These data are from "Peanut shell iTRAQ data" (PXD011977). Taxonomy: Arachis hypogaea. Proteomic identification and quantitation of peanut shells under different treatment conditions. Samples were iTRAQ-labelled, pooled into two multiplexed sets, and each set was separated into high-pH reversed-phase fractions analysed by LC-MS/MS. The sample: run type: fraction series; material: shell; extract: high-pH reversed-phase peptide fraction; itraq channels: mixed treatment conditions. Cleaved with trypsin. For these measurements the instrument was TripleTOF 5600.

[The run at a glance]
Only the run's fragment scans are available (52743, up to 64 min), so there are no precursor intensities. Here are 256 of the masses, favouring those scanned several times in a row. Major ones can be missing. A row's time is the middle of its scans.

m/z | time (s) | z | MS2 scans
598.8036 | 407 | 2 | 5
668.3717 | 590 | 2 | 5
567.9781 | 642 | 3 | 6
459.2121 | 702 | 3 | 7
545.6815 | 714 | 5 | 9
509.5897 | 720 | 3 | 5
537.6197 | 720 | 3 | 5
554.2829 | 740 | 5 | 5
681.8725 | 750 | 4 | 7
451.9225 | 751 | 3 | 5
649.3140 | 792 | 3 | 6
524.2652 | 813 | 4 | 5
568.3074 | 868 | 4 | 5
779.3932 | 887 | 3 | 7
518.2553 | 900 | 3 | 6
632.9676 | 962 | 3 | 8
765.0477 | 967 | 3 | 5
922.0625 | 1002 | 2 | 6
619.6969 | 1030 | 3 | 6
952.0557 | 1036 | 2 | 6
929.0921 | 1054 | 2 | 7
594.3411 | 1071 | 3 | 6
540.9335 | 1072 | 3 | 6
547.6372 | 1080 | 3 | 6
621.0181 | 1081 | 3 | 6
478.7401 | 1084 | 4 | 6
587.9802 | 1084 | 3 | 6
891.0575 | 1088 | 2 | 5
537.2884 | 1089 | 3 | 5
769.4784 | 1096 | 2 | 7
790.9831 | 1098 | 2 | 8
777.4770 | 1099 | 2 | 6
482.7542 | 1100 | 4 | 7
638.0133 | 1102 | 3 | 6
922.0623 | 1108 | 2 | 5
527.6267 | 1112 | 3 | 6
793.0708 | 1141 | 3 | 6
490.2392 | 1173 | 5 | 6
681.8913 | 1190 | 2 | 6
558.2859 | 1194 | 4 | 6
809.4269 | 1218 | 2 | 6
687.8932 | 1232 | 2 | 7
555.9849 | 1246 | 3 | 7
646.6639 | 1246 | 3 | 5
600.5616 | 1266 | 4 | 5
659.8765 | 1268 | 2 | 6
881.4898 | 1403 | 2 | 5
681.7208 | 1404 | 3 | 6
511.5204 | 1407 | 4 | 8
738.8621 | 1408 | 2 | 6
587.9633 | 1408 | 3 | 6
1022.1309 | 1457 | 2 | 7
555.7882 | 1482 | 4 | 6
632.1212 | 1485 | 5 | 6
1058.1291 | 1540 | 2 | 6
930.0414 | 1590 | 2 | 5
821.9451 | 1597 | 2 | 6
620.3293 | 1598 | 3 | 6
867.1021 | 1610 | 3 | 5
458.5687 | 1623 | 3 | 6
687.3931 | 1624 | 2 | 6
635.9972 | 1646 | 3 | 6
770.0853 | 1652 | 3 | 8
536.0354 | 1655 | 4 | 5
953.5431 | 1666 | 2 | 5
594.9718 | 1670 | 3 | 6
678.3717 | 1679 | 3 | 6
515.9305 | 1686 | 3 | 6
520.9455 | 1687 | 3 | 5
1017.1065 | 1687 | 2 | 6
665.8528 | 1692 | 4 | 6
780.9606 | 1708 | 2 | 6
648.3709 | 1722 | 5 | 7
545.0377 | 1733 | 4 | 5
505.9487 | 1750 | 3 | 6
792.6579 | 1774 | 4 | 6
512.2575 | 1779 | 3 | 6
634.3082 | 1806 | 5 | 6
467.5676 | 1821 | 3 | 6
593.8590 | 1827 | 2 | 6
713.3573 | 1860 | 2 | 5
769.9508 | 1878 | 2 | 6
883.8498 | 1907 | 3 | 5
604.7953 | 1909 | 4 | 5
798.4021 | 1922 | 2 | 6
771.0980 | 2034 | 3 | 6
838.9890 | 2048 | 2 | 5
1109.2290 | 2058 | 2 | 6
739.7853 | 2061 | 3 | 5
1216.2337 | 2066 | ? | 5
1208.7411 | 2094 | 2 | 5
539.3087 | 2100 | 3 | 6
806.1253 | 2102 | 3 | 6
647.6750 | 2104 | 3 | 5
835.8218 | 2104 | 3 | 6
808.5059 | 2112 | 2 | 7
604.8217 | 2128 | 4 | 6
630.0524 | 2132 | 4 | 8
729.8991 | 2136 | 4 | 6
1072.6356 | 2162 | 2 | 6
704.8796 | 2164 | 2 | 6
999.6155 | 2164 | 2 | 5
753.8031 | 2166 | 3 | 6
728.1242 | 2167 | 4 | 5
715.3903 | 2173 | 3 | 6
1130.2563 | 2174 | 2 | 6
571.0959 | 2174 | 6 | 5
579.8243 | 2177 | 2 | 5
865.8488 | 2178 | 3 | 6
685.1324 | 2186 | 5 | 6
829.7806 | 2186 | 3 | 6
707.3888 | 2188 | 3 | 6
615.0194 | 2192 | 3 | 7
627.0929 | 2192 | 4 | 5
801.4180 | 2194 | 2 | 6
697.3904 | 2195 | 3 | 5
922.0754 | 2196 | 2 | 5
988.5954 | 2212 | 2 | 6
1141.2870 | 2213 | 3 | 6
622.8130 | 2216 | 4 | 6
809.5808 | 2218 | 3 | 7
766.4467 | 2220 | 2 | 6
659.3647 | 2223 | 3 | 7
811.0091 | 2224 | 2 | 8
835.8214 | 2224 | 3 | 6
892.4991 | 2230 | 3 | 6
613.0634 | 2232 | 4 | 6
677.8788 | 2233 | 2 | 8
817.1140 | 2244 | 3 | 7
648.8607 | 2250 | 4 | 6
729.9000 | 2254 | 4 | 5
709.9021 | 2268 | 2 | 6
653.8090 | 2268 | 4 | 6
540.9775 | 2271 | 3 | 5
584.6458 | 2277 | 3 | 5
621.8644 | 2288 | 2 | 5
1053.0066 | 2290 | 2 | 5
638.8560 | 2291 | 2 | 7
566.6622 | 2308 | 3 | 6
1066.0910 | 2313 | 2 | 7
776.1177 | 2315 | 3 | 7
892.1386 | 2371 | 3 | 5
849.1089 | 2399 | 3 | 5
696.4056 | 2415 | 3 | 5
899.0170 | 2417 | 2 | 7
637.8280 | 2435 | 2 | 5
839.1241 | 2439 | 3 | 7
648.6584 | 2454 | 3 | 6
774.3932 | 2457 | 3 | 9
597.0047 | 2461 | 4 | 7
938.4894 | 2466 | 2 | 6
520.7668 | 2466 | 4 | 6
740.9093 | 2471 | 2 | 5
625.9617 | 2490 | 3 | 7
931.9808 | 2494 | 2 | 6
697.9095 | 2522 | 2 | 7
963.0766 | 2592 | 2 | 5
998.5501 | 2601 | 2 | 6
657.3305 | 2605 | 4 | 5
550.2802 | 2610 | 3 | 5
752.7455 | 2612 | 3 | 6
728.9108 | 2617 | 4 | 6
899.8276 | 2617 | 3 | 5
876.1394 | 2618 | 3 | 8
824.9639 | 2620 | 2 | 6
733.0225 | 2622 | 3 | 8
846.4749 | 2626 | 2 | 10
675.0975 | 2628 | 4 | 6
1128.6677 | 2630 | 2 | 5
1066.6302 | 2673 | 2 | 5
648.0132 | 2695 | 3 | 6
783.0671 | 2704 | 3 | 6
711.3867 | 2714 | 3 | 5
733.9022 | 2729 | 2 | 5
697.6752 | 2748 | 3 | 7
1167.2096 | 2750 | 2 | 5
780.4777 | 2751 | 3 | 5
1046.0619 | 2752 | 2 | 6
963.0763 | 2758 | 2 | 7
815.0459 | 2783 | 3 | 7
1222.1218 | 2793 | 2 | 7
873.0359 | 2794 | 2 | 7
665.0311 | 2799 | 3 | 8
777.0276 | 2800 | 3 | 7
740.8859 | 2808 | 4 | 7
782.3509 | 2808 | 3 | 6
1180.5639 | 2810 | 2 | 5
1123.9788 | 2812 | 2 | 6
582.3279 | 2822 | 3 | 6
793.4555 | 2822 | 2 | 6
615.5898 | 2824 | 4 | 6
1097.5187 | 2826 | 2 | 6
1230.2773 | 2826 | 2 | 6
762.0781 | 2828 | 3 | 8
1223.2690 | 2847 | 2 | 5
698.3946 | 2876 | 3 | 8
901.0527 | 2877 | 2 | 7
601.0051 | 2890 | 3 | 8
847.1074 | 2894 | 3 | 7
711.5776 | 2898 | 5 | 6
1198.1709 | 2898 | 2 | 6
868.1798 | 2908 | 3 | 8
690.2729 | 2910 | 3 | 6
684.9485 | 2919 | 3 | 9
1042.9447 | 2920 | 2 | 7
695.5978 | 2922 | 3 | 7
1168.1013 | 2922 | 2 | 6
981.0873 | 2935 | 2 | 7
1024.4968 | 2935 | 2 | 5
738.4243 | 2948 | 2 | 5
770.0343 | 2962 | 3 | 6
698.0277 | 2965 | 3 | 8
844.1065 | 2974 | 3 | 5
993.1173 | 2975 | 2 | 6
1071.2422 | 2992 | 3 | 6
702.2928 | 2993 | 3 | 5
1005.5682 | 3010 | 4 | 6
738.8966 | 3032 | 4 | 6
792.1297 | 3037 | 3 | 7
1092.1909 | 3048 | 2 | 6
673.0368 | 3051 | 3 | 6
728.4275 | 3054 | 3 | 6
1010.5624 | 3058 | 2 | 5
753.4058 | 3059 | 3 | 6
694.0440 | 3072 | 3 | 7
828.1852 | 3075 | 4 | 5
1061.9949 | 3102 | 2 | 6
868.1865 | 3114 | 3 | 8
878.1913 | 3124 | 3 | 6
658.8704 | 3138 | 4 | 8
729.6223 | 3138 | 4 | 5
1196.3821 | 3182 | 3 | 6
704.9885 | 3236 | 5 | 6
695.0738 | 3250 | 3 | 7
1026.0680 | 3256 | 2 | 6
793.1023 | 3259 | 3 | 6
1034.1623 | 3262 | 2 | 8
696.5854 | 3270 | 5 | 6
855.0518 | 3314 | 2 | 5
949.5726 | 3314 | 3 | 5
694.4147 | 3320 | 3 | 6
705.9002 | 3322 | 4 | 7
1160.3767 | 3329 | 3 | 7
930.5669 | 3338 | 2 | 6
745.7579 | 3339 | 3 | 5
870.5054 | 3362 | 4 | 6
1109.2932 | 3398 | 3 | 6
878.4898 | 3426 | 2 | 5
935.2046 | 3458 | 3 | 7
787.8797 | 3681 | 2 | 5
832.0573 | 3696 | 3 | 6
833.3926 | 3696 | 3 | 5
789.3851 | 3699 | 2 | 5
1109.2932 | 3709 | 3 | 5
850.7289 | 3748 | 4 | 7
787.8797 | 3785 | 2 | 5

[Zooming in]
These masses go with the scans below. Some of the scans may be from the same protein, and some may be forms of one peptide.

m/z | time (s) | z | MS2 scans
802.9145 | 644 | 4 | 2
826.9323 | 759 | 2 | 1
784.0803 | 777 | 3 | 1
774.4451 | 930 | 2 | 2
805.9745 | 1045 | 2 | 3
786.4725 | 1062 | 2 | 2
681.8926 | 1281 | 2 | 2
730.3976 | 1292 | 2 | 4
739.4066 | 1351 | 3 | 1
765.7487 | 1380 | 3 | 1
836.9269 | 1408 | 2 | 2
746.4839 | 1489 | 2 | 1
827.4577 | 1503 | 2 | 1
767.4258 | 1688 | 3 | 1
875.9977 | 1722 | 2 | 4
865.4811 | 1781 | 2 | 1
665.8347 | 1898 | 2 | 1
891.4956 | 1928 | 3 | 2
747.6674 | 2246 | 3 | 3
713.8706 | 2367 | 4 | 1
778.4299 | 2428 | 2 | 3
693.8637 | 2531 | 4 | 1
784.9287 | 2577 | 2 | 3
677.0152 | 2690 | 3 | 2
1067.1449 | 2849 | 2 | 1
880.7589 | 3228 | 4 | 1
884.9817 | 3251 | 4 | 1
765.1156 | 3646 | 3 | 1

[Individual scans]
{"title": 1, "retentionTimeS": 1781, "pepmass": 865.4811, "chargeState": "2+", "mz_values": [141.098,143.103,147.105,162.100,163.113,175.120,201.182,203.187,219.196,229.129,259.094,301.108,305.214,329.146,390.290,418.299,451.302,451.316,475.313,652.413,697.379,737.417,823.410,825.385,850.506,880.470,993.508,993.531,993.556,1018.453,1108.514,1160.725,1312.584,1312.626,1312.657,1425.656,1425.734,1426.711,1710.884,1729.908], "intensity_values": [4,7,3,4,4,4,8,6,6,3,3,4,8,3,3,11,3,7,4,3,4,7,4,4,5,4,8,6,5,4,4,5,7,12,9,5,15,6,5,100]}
Ranking:
1) [+304.2054]-IGFDIGGGSGTFAAR (confidence 0.90)
Assigned peaks: 1312.63 y14, 418.30 b1, 305.21 tag ion, 993.51 y11, 737.42 b4, 850.51 b5, 475.31 b2, 175.12 y1, 823.41 y9, 229.13 y2-17

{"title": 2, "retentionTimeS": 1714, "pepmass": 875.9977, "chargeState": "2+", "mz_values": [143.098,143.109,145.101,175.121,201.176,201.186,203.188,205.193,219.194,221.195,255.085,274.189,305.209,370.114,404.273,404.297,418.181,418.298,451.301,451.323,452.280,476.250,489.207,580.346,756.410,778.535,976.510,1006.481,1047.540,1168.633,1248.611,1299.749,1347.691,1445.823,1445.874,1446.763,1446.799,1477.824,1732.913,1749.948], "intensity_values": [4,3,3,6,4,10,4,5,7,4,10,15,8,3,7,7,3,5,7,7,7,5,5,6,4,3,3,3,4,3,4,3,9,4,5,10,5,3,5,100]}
Ranking:
1) [+304.2054]-VVELSTNIDSDVR (confidence 0.99)
Assigned peaks: 274.19 y2, 1347.69 y12, 404.27 b1, 175.12 y1, 476.25 y4, 1248.61 y11, 1006.48 y9

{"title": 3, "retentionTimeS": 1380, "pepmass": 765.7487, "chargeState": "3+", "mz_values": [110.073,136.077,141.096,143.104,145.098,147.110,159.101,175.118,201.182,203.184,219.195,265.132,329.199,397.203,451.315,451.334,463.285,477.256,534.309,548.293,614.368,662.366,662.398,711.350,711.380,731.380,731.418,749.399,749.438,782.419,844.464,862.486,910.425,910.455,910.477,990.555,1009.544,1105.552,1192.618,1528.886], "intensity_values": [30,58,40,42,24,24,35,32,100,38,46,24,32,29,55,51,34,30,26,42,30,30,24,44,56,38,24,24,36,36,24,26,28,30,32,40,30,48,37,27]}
Ranking:
1) [+304.2054]-SAAQSIAGISPTYSQSLPGR (confidence 0.99)
Assigned peaks: 136.08 imm(Y), 1105.55 y10, 990.56 b8, 731.38 b5-18, 1192.62 y11, 463.29 b2, 329.20 y3, 175.12 y1, 662.37 b4, 862.49 b6, 534.31 b3, 749.40 b5, 844.46 b6-18

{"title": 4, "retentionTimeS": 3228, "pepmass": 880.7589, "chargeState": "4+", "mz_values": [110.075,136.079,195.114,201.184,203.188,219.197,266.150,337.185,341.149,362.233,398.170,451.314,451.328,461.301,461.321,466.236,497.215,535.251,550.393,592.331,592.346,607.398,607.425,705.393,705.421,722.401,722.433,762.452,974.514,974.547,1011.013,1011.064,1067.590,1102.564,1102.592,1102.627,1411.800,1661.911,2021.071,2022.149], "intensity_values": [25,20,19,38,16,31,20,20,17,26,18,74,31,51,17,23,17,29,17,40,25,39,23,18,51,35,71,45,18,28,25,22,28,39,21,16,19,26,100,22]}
Ranking:
1) [+304.2054]-GVMLGPDQPVILHMLDIPPAAESLNGVK[+304.2054] (confidence 0.99)
Assigned peaks: 2021.07 b16, 451.31 y1, 705.42 b4, 461.30 b2, 762.45 b5, 607.40 y3, 1067.59 b17^2, 362.23 b1, 1661.91 b13, 592.35 b3, 1011.06 b16^2, 1102.59 b8, 266.15 internal PPA, 337.19 internal PPAA, 1411.80 b11, 974.51 b7, 550.39 y2, 497.22 internal HMLD, 1102.63 y18-18^2

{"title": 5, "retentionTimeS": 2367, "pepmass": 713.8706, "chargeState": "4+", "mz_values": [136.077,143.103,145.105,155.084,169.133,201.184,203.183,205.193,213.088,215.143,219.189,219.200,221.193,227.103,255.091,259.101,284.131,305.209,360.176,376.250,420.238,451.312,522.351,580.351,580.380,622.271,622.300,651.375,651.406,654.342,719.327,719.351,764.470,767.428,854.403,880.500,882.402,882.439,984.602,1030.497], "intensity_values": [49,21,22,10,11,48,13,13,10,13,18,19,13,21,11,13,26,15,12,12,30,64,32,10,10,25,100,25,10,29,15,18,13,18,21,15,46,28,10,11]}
Ranking:
1) [+304.2054]-DSDPYFQTLDPEGVGYLEAK[+304.2054] (confidence 0.90)
Assigned peaks: 622.30 b3, 451.31 y1, 136.08 imm(Y), 882.40 b5, 522.35 y2, 420.24 b1, 227.10 internal PE, 719.35 b4, 305.21 tag ion, 764.47 y4, 651.41 y3

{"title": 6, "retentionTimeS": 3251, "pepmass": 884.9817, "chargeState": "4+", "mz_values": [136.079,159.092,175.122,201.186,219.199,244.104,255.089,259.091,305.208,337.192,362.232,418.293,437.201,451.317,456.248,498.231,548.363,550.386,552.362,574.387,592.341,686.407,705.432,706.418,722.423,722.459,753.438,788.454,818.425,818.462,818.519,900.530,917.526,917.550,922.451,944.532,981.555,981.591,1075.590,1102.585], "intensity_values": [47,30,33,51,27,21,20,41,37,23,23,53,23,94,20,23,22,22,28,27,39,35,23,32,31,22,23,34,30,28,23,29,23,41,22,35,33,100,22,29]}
Relative to scan 4, this peptide measures about 16.89 Da heavier. The peaks in common include scan 4's b1, b3, b4, b8, y1 and y2.
Ranking:
1) [+304.2054]-GVMLGPDQPVILHM[+15.9949]LDIPPAAESLN[+0.9840]GVK[+304.2054] (confidence 0.80)
2) [+304.2054]-GVMLGPDQPVILHM[+15.9949]LDIPPAAESLNGVK[+304.2054] with an M+1 precursor (confidence 0.05)
3) none of these (confidence 0.15)
A deamidated peptide is hard to tell from a heavier isotope of the unmodified one.
Assigned peaks, assuming the first: 451.32 y1, 592.34 b3, 722.42 y4, 1102.59 b8, 705.43 b4, 362.23 b1, 1075.59 b17^2, 550.39 y2

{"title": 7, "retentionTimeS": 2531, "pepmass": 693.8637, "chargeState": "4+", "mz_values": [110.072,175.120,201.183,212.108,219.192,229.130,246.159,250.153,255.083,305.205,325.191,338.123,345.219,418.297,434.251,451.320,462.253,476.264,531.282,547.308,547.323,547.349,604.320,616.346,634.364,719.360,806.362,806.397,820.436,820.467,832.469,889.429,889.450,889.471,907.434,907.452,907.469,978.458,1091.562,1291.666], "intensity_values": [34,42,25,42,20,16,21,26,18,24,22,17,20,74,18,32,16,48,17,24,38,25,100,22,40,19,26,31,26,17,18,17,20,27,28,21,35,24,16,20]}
Ranking:
1) [+304.2054]-IESADSIPNLHSIITASDGAMVAR (confidence 0.98)
Assigned peaks: 604.32 y6, 418.30 b1, 476.26 y4, 175.12 y1, 634.36 b3, 907.47 b6, 110.07 imm(H), 806.40 y8, 889.47 b14-17^2, 820.44 b5, 547.35 b2, 978.46 y10, 547.31 y5, 246.16 y2, 345.22 y3, 1291.67 y13, 889.45 b6-18, 719.36 y7, 229.13 y2-17, 1091.56 y11

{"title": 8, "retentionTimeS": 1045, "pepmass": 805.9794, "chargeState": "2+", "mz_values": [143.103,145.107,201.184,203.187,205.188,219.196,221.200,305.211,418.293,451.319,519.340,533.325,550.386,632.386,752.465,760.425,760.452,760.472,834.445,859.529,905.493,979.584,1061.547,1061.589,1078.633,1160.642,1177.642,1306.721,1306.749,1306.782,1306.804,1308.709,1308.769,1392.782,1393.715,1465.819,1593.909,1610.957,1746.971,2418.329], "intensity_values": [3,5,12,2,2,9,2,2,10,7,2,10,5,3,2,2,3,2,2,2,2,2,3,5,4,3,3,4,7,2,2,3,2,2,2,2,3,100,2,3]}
Ranking:
1) [+304.2054]-LN[+0.9840]VQVSDVK[+304.2054] (confidence 0.99)
Assigned peaks: 1610.96 precursor, 533.33 b2, 418.29 b1, 451.32 y1, 1061.59 b7, 550.39 y2, 1078.63 y7, 1160.64 b8, 632.39 b3, 760.45 b4, 859.53 b5, 305.21 tag ion, 979.58 y6

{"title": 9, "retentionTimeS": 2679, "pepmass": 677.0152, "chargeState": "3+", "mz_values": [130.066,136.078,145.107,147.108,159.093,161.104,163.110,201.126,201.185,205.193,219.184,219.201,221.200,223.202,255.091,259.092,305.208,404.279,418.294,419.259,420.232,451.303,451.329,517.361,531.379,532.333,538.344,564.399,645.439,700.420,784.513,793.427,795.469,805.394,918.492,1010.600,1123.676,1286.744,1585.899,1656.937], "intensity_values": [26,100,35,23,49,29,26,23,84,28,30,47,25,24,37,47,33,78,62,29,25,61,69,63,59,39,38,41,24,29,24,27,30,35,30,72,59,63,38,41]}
Ranking:
1) [+304.2054]-LVYDWELC[+57.0215]SNVIGR with an M+1 precursor (confidence 0.70)
2) none of these (confidence 0.30)
Assigned peaks: 136.08 imm(Y), 517.36 b2, 418.29 b1, 159.09 imm(W), 805.39 y7, 918.49 y8

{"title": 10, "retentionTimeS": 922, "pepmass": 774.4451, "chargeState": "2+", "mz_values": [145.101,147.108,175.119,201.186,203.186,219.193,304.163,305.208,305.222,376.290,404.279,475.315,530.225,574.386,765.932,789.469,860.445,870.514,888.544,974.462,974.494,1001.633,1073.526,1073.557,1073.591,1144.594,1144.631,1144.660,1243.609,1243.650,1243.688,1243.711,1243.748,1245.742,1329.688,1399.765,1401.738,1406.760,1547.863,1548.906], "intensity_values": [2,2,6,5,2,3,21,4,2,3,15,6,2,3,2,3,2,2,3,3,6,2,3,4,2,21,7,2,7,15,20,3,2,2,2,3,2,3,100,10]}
Ranking:
1) [+304.2054]-VAVNTVIQDER (confidence 0.99)
Assigned peaks: 1547.86 precursor, 304.16 y2, 1144.59 y10, 404.28 b1, 974.49 y8, 475.32 b2, 175.12 y1, 1073.56 y9, 574.39 b3, 888.54 b6, 789.47 b5, 376.29 a1, 1001.63 b7, 860.45 y7, 765.93 precursor-17^2, 530.23 y4-17

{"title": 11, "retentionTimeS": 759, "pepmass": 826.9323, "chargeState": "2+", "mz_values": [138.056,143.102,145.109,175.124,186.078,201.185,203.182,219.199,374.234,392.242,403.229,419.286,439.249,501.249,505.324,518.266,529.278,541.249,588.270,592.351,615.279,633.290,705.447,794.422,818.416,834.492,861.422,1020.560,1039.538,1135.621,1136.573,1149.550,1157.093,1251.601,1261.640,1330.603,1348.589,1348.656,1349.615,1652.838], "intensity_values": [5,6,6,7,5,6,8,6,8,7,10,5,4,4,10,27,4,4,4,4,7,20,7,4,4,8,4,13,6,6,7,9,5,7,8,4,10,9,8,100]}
Ranking:
1) [+304.2054]-SISIEADN[+0.9840]DVER (confidence 0.70)
2) [+304.2054]-SISIEADNDVER with an M+1 precursor (confidence 0.20)
A deamidated peptide is hard to tell from a heavier isotope of the unmodified one.
Assigned peaks, assuming the first: 1652.84 precursor, 518.27 y4, 633.29 y5, 1020.56 b7, 505.32 b2, 403.23 y3, 834.49 b5, 615.28 y5-18, 705.45 b4, 392.24 b1, 818.42 precursor-17^2, 592.35 b3

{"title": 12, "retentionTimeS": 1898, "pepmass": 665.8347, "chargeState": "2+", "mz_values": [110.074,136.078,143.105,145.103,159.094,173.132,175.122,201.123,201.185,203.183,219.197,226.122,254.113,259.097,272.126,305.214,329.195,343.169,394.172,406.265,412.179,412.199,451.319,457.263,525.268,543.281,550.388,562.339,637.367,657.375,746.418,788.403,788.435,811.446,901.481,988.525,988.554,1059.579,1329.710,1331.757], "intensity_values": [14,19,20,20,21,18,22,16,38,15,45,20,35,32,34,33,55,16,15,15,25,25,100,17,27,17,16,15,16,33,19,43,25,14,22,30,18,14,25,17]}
Ranking:
1) [+42.0106]-ASAASLMSLQPGR (confidence 0.99)
Assigned peaks: 329.20 y3, 788.40 y7, 254.11 b3-18, 272.13 b3, 657.38 y6, 988.53 y9, 525.27 b6-18, 412.18 b5-18, 175.12 y1, 901.48 y8, 457.26 y4, 543.28 b6, 343.17 b4, 1059.58 y10

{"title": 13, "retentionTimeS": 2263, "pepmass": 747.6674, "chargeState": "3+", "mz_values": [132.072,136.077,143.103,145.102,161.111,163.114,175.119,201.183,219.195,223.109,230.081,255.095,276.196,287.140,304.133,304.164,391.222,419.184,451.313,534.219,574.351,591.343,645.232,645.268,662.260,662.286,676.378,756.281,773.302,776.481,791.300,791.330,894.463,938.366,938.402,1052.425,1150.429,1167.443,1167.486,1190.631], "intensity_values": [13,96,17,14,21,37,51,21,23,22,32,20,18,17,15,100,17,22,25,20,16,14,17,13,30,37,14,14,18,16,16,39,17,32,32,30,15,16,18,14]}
Ranking: not identified

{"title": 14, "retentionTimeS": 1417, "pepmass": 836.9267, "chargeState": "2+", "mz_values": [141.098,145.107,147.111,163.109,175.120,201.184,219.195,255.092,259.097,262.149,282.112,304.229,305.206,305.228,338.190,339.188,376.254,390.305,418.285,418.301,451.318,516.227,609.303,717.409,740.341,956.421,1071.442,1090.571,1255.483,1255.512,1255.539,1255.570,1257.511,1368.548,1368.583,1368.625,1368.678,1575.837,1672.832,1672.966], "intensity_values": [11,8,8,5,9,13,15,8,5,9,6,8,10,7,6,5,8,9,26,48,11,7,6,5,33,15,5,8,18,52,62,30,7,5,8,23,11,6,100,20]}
Ranking:
1) [+304.2054]-LPSDTDMFAESR (confidence 0.99)
Assigned peaks: 1672.83 precursor, 1255.54 y11, 418.30 b1, 740.34 y6, 956.42 y8, 175.12 y1, 262.15 y2, 390.31 a1, 609.30 y5, 717.41 b4, 1071.44 y9

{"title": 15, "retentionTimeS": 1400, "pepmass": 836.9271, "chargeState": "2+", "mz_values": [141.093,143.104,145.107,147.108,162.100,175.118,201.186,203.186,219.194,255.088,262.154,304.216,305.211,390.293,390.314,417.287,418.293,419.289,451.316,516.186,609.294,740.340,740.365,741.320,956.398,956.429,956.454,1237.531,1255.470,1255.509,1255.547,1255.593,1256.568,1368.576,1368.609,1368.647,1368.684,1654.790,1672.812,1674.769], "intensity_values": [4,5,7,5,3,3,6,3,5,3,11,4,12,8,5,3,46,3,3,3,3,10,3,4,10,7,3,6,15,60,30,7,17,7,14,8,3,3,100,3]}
The same precursor as scan 14 and at about the same time. Shared peaks include that scan's b1, y1, y2, y5, y6 and y8.
Ranking:
1) [+304.2054]-LPSDTDMFAESR (confidence 0.99)
Assigned peaks: 1672.81 precursor, 1255.51 y11, 418.29 b1, 305.21 tag ion, 262.15 y2, 740.34 y6, 956.43 y8, 1237.53 y11-18, 175.12 y1, 609.29 y5

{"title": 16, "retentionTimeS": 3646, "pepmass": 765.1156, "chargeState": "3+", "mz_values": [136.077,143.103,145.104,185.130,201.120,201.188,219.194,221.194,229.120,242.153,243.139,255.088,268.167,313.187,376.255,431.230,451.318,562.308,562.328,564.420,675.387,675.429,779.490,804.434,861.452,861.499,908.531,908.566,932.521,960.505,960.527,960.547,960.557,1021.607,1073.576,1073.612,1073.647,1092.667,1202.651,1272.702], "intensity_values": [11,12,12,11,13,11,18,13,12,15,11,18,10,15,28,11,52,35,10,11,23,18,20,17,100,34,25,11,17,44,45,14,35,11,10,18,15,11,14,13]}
Ranking:
1) [+304.2054]-AADLEGVIQAIESQLK[+304.2054] (confidence 0.99)
Assigned peaks: 861.45 b6, 451.32 y1, 960.53 b7, 562.31 b3, 376.26 b1, 908.53 y5, 675.39 b4, 779.49 y4, 675.43 y3-17, 1073.61 b8, 804.43 b5, 313.19 internal IQA, 1272.70 b10, 1021.61 y6, 1092.67 y7

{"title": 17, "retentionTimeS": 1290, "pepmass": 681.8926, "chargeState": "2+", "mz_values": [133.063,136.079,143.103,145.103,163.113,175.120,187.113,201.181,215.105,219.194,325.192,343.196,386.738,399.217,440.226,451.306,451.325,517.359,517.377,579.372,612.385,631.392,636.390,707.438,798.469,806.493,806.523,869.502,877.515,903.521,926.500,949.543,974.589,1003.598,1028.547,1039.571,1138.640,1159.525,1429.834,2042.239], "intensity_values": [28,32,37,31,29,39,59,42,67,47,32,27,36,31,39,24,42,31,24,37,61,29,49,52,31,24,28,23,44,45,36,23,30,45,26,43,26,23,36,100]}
Ranking: no reliable match

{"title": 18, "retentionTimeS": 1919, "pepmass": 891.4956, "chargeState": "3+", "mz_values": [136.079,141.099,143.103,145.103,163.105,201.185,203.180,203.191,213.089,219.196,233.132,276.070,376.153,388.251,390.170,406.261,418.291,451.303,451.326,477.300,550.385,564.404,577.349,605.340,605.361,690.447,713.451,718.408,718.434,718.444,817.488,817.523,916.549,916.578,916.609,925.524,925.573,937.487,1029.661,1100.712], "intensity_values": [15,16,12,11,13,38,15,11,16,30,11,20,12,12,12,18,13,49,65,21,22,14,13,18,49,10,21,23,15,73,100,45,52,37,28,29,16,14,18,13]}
Ranking:
1) [+304.2054]-LDNAVGSFFAHFSTGRPLK[+304.2054] (confidence 0.50)
2) [+304.2054]-RLGSVQTDNNDRPIHDVK[+304.2054] (confidence 0.15)
3) none of these (confidence 0.35)
The fragments do not clearly separate these candidates.
Assigned peaks, assuming the first: 817.49 b5, 451.33 y1, 605.36 y8^2, 718.41 b4, 564.40 y2, 418.29 b1

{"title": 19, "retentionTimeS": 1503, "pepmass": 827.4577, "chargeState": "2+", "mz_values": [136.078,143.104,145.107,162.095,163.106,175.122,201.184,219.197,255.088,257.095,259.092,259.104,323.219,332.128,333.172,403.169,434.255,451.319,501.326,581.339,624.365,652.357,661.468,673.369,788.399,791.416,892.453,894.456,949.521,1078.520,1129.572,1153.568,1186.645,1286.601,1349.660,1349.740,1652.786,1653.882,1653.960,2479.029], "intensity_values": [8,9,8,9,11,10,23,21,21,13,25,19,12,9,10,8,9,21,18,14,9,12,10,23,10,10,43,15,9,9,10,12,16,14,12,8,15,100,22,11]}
Ranking:
1) [+304.2054]-YGVELDGDGLGVR (confidence 0.90)
Assigned peaks: 1653.88 precursor, 673.37 y7, 1153.57 b8, 788.40 y8, 1129.57 y11, 624.37 b3, 136.08 imm(Y)

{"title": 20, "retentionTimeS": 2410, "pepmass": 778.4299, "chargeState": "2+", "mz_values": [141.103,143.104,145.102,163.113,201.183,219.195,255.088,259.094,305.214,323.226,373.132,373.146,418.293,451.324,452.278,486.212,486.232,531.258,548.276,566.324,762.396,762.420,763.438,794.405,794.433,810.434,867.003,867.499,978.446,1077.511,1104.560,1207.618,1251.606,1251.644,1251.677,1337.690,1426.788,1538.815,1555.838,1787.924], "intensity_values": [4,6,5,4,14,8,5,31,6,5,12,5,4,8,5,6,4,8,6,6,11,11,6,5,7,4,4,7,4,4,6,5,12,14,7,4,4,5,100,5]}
Ranking:
1) [+304.2054]-FNIDLTPFRE (confidence 0.90)
Assigned peaks: 1555.84 precursor, 762.42 y6, 531.26 y4-17, 794.43 b4, 566.32 b2, 305.21 tag ion, 548.28 y4, 1104.56 y9, 452.28 b1

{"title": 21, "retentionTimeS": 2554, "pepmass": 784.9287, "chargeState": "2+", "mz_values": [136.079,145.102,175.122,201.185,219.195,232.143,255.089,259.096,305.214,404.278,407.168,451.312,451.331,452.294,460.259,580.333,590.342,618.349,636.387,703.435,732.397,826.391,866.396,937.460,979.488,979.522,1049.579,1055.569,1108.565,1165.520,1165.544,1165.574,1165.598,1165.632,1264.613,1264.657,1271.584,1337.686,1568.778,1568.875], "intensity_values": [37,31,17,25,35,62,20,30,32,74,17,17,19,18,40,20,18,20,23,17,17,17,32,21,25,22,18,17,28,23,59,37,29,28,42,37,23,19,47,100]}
Ranking:
1) [+304.2054]-VWIFSGDIDGR (confidence 0.99)
Assigned peaks: 404.28 b1, 232.14 y2, 460.26 y4, 1165.57 y10, 305.21 tag ion, 866.40 y8, 979.49 y9, 1337.69 b9, 703.44 b3, 175.12 y1

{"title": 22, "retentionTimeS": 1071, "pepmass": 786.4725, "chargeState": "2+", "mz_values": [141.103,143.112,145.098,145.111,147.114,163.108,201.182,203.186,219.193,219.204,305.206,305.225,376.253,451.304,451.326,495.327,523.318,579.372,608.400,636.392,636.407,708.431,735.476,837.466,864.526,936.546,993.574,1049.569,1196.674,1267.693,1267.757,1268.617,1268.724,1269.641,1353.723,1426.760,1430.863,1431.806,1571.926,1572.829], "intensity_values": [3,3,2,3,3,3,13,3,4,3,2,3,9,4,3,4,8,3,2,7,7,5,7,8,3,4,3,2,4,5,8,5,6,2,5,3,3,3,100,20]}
Ranking:
1) [+304.2054]-AFLVEEQK[+304.2054] (confidence 0.99)
Assigned peaks: 376.25 b1, 837.47 y4, 523.32 b2, 735.48 b4, 636.41 b3, 708.43 y3, 495.33 a2, 1196.67 y7, 936.55 y5, 451.33 y1, 579.37 y2, 993.57 b6, 864.53 b5, 608.40 a3

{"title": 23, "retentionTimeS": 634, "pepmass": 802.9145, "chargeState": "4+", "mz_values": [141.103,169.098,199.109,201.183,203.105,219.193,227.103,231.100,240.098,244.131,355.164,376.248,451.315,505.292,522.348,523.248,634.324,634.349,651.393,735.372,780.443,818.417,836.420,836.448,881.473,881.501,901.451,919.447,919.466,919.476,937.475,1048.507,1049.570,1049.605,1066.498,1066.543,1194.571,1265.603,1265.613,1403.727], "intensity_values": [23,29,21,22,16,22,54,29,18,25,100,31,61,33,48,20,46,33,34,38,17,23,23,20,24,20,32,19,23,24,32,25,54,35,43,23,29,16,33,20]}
Ranking:
1) [+304.2054]-AEETTTEQAATEAPAPEQPATEEAK[+304.2054] (confidence 0.99)
Assigned peaks: 451.32 y1, 227.10 internal PE, 1049.57 y7, 522.35 y2, 634.32 b3, 1066.50 b7, 735.37 b4, 651.39 y3, 505.29 b2, 1265.61 b9, 937.48 b6, 376.25 b1, 1194.57 b8, 1048.51 b7-18, 836.42 b5, 818.42 b5-18, 919.47 b6-18, 1403.73 y10, 523.25 internal PAPEQ, 881.50 y5, 780.44 y4

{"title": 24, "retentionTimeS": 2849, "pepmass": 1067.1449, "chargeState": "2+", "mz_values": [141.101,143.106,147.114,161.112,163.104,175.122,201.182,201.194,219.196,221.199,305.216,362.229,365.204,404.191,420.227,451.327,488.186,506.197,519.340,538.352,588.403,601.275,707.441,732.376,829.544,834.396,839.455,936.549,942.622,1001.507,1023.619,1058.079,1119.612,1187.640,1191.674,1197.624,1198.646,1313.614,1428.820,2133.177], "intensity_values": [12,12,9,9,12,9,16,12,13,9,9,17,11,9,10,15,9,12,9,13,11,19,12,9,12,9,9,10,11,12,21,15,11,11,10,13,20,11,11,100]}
Ranking:
1) [+304.2054]-GLLIQLGLQDDVLK[+304.2054] (confidence 0.90)
Assigned peaks: 362.23 b1, 451.33 y1, 829.54 b5, 588.40 b3, 942.62 b6, 1191.67 y8

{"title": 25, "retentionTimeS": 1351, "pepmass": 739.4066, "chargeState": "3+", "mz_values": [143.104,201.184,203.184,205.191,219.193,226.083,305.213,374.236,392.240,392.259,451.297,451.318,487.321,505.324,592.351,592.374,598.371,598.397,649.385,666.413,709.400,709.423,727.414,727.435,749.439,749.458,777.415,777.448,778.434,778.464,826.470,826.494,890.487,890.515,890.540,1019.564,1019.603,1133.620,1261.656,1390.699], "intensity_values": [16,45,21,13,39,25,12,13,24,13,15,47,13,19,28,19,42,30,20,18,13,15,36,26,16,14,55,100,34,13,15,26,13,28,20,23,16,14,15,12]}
Ranking:
1) [+304.2054]-SLSGQIENQEVEFK[+304.2054] (confidence 0.99)
Assigned peaks: 777.45 b5, 451.32 y1, 598.40 y2, 890.52 b6, 592.35 b3, 826.49 y4, 727.44 y3, 392.24 b1, 1019.56 b7, 649.39 b4, 505.32 b2, 749.44 a5, 709.42 y3-18, 1261.66 b9, 1133.62 b8, 487.32 b2-18, 1390.70 b10, 305.21 tag ion

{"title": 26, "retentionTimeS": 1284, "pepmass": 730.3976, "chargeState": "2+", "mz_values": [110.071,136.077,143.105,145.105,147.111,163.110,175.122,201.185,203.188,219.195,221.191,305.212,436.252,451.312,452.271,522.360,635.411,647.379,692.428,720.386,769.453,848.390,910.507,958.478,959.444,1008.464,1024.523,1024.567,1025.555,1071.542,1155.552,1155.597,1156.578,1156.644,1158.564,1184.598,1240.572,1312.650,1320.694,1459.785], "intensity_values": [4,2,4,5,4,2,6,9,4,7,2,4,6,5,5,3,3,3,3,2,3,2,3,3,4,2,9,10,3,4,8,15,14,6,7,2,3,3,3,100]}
Ranking:
1) [+304.2054]-MSTGYNILTR (confidence 0.90)
Assigned peaks: 1459.79 precursor, 1024.52 y9, 436.25 b1, 175.12 y1, 305.21 tag ion, 1071.54 b7, 958.48 b6, 136.08 imm(Y)

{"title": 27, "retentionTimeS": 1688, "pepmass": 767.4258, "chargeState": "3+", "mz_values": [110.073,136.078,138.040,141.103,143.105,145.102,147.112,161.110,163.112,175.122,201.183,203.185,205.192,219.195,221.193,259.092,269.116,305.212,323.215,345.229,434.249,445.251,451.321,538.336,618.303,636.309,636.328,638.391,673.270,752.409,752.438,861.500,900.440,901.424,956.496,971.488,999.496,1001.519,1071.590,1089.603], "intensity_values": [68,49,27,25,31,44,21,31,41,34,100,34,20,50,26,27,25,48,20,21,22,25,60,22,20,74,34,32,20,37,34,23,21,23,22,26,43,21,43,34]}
Ranking:
1) [+304.2054]-YGLNHVTYLIEQNK[+304.2054] (confidence 0.90)
Assigned peaks: 110.07 imm(H), 451.32 y1, 136.08 imm(Y), 1071.59 b7-18, 752.44 b4, 1089.60 b7, 638.39 b3, 445.25 b5^2

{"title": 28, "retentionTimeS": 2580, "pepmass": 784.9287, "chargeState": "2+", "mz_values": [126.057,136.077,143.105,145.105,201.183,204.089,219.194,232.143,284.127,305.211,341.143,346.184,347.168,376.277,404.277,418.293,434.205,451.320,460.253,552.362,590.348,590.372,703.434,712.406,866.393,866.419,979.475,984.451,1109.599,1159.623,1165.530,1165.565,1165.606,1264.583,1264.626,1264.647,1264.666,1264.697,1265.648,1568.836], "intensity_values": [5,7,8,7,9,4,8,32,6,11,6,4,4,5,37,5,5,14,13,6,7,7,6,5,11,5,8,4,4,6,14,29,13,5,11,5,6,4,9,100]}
The same precursor as scan 21 and at about the same time. Shared peaks include that scan's b1, b3, y2, y4, y8, y9 and y10.
Ranking:
1) [+304.2054]-VWIFSGDIDGR (confidence 0.99)
Assigned peaks: 1568.84 precursor, 404.28 b1, 232.14 y2, 1165.57 y10, 460.25 y4, 305.21 tag ion, 866.39 y8, 979.48 y9, 590.37 b2, 703.43 b3, 1109.60 b7, 347.17 y3

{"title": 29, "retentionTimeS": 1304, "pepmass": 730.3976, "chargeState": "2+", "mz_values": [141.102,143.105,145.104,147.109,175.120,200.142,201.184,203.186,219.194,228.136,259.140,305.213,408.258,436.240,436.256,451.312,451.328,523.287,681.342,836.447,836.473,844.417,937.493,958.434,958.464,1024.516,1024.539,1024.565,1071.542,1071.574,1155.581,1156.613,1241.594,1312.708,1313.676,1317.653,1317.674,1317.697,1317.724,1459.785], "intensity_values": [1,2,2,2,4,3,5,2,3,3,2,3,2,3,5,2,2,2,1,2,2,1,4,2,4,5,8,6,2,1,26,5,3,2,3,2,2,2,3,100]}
Same precursor as scan 26 and at about the same time. Recurring here: that scan's b1, b6, b7, y1 and y9.
Ranking:
1) [+304.2054]-MSTGYNILTR (confidence 0.99)
Assigned peaks: 1459.79 precursor, 1024.54 y9, 436.26 b1, 175.12 y1, 937.49 y8, 958.46 b6, 305.21 tag ion, 836.47 y7, 523.29 b2, 259.14 y2-17, 408.26 a1, 1071.54 b7, 681.34 b4, 844.42 b5

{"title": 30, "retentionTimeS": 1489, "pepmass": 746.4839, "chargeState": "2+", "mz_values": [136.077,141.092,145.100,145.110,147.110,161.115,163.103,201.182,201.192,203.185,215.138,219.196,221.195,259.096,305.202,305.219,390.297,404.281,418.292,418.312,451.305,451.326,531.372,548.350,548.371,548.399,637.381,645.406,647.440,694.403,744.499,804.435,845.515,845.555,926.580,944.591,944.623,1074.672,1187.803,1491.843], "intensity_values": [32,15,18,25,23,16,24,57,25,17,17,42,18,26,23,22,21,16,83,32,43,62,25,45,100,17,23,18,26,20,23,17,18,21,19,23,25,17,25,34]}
Ranking:
1) [+304.2054]-ILNVTVPK[+304.2054] (confidence 0.99)
Assigned peaks: 548.37 y2, 418.29 b1, 451.33 y1, 647.44 y3, 944.62 b6, 531.37 b2, 944.59 y6-17, 744.50 b4, 845.56 b5, 390.30 a1, 926.58 b6-18, 1074.67 y7

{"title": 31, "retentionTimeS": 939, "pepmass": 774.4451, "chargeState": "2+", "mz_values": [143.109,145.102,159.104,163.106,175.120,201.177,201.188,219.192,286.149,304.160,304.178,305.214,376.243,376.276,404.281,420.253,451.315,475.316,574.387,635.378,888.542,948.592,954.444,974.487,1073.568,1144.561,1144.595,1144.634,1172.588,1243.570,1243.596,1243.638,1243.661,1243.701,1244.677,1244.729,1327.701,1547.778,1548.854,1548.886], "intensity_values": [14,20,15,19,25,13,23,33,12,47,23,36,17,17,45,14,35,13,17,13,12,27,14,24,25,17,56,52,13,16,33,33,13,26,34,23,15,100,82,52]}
The same precursor as scan 10 and at about the same time. Recurring here: that scan's b2, b3, b6, y1, y2, y8, y9 and y10.
Ranking:
1) [+304.2054]-VAVNTVIQDER (confidence 0.99)
Assigned peaks: 1144.60 y10, 304.16 y2, 404.28 b1, 305.21 tag ion, 175.12 y1, 1073.57 y9, 974.49 y8, 1244.73 b9, 574.39 b3, 475.32 b2, 286.15 y2-18, 888.54 b6

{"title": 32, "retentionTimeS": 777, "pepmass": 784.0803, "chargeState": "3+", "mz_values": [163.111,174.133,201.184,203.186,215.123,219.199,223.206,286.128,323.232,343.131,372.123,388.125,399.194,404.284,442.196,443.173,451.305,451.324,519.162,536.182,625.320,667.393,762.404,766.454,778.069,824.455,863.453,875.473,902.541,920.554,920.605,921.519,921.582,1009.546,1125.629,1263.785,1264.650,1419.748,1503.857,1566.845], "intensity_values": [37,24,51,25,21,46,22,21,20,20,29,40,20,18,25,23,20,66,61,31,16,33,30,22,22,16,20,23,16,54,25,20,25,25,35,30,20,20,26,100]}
Ranking: no peptide assigned

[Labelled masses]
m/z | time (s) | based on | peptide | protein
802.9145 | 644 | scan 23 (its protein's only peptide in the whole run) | [+304.2054]-AEETTTEQAATEAPAPEQPATEEAK[+304.2054] | Uncharacterized protein (A0A445EL02) (rests on one peptide)
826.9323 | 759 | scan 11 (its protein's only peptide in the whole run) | [+304.2054]-SISIEADN[+0.9840]DVER (uncertain) | Trafficking protein particle complex subunit 11 domain-containing protein (A0A445EU04) (rests on one peptide)
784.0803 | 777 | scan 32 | unknown | -
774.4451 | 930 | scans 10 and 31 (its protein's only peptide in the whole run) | [+304.2054]-VAVNTVIQDER | Coatomer subunit beta (A0A444XBN7) (rests on one peptide)
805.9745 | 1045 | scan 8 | [+304.2054]-LN[+0.9840]VQVSDVK[+304.2054] | malate dehydrogenase (A0A444XPX7)
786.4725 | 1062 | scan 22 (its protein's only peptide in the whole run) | [+304.2054]-AFLVEEQK[+304.2054] | 60S ribosomal protein L34 (A0A444YXD7) (rests on one peptide)
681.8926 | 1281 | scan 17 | unknown | -
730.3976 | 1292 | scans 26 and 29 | [+304.2054]-MSTGYNILTR | Proteasome subunit beta (A0A445E9A2)
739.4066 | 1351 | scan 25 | [+304.2054]-SLSGQIENQEVEFK[+304.2054] | Uncharacterized protein (A0A445CRR2)
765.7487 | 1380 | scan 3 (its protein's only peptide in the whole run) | [+304.2054]-SAAQSIAGISPTYSQSLPGR | Non-specific lipid-transfer protein (A0A445AL69) (rests on one peptide)
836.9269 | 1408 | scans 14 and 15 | [+304.2054]-LPSDTDMFAESR | Lipoxygenase (A0A445BMA0)
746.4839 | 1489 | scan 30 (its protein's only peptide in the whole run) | [+304.2054]-ILNVTVPK[+304.2054] | peptidylprolyl isomerase (A0A445EUW6) (rests on one peptide)
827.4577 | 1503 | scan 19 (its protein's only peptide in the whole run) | [+304.2054]-YGVELDGDGLGVR | Malate synthase (A0A445ER73) (rests on one peptide)
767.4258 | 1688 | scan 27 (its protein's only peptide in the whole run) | [+304.2054]-YGLNHVTYLIEQNK[+304.2054] | RING-type domain-containing protein (A0A445E3E9) (rests on one peptide)
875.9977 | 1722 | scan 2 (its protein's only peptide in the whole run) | [+304.2054]-VVELSTNIDSDVR | Probable alanine--tRNA ligase, chloroplastic (A0A445CX28) (rests on one peptide)
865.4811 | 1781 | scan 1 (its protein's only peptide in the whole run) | [+304.2054]-IGFDIGGGSGTFAAR | Methyltransferase type 11 domain-containing protein (A0A445CJZ2) (rests on one peptide)
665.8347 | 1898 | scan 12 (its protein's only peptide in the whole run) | [+42.0106]-ASAASLMSLQPGR | Deoxyribodipyrimidine photo-lyase (A0A445A256) (rests on one peptide)
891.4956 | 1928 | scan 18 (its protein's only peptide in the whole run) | [+304.2054]-LDNAVGSFFAHFSTGRPLK[+304.2054] (uncertain) | PH domain-containing protein (A0A445AW54), if the peptide is right (rests on one peptide)
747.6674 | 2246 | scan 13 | unknown | -
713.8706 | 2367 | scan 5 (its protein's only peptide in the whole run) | [+304.2054]-DSDPYFQTLDPEGVGYLEAK[+304.2054] | CDK5RAP3-like protein (A0A445AIK6) (rests on one peptide)
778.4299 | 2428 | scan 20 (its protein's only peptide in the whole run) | [+304.2054]-FNIDLTPFRE | 3-deoxy-8-phosphooctulonate synthase (A0A445DCB5) (rests on one peptide)
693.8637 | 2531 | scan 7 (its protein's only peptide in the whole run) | [+304.2054]-IESADSIPNLHSIITASDGAMVAR | Pyruvate kinase (A0A444YX87) (rests on one peptide)
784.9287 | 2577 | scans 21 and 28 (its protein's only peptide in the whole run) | [+304.2054]-VWIFSGDIDGR | Carboxypeptidase (A0A445E1T5) (rests on one peptide)
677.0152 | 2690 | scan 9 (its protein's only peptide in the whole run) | [+304.2054]-LVYDWELC[+57.0215]SNVIGR with an M+1 precursor (uncertain) | Carboxypeptidase (A0A445E1T5), if the peptide is right (rests on one peptide)
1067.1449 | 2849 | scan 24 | [+304.2054]-GLLIQLGLQDDVLK[+304.2054] | Lipoxygenase (A0A445BMA0)
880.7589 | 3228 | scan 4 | [+304.2054]-GVMLGPDQPVILHMLDIPPAAESLNGVK[+304.2054] | a variant or close relative of malate dehydrogenase (A0A444XPX7)
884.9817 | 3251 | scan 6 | [+304.2054]-GVMLGPDQPVILHM[+15.9949]LDIPPAAESLN[+0.9840]GVK[+304.2054] (uncertain) | a variant or close relative of malate dehydrogenase (A0A444XPX7)
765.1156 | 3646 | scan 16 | [+304.2054]-AADLEGVIQAIESQLK[+304.2054] | Uncharacterized protein (A0A445CRR2)

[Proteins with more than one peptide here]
- Scans 4, 6 and 8: 2 peptides of malate dehydrogenase (Ahy_B09g097821, A0A444XPX7) or of its close relatives.
- Scans 14, 15 and 24: 2 peptides of Lipoxygenase (Ahy_A09g045390, A0A445BMA0). These scans cover residues 314-325 and 388-401 of its 935 residues.
- Scans 16 and 25: 2 peptides of Uncharacterized protein (Ahy_A06g028755, A0A445CRR2). These scans cover residues 299-314 and 587-600 of its 2067 residues.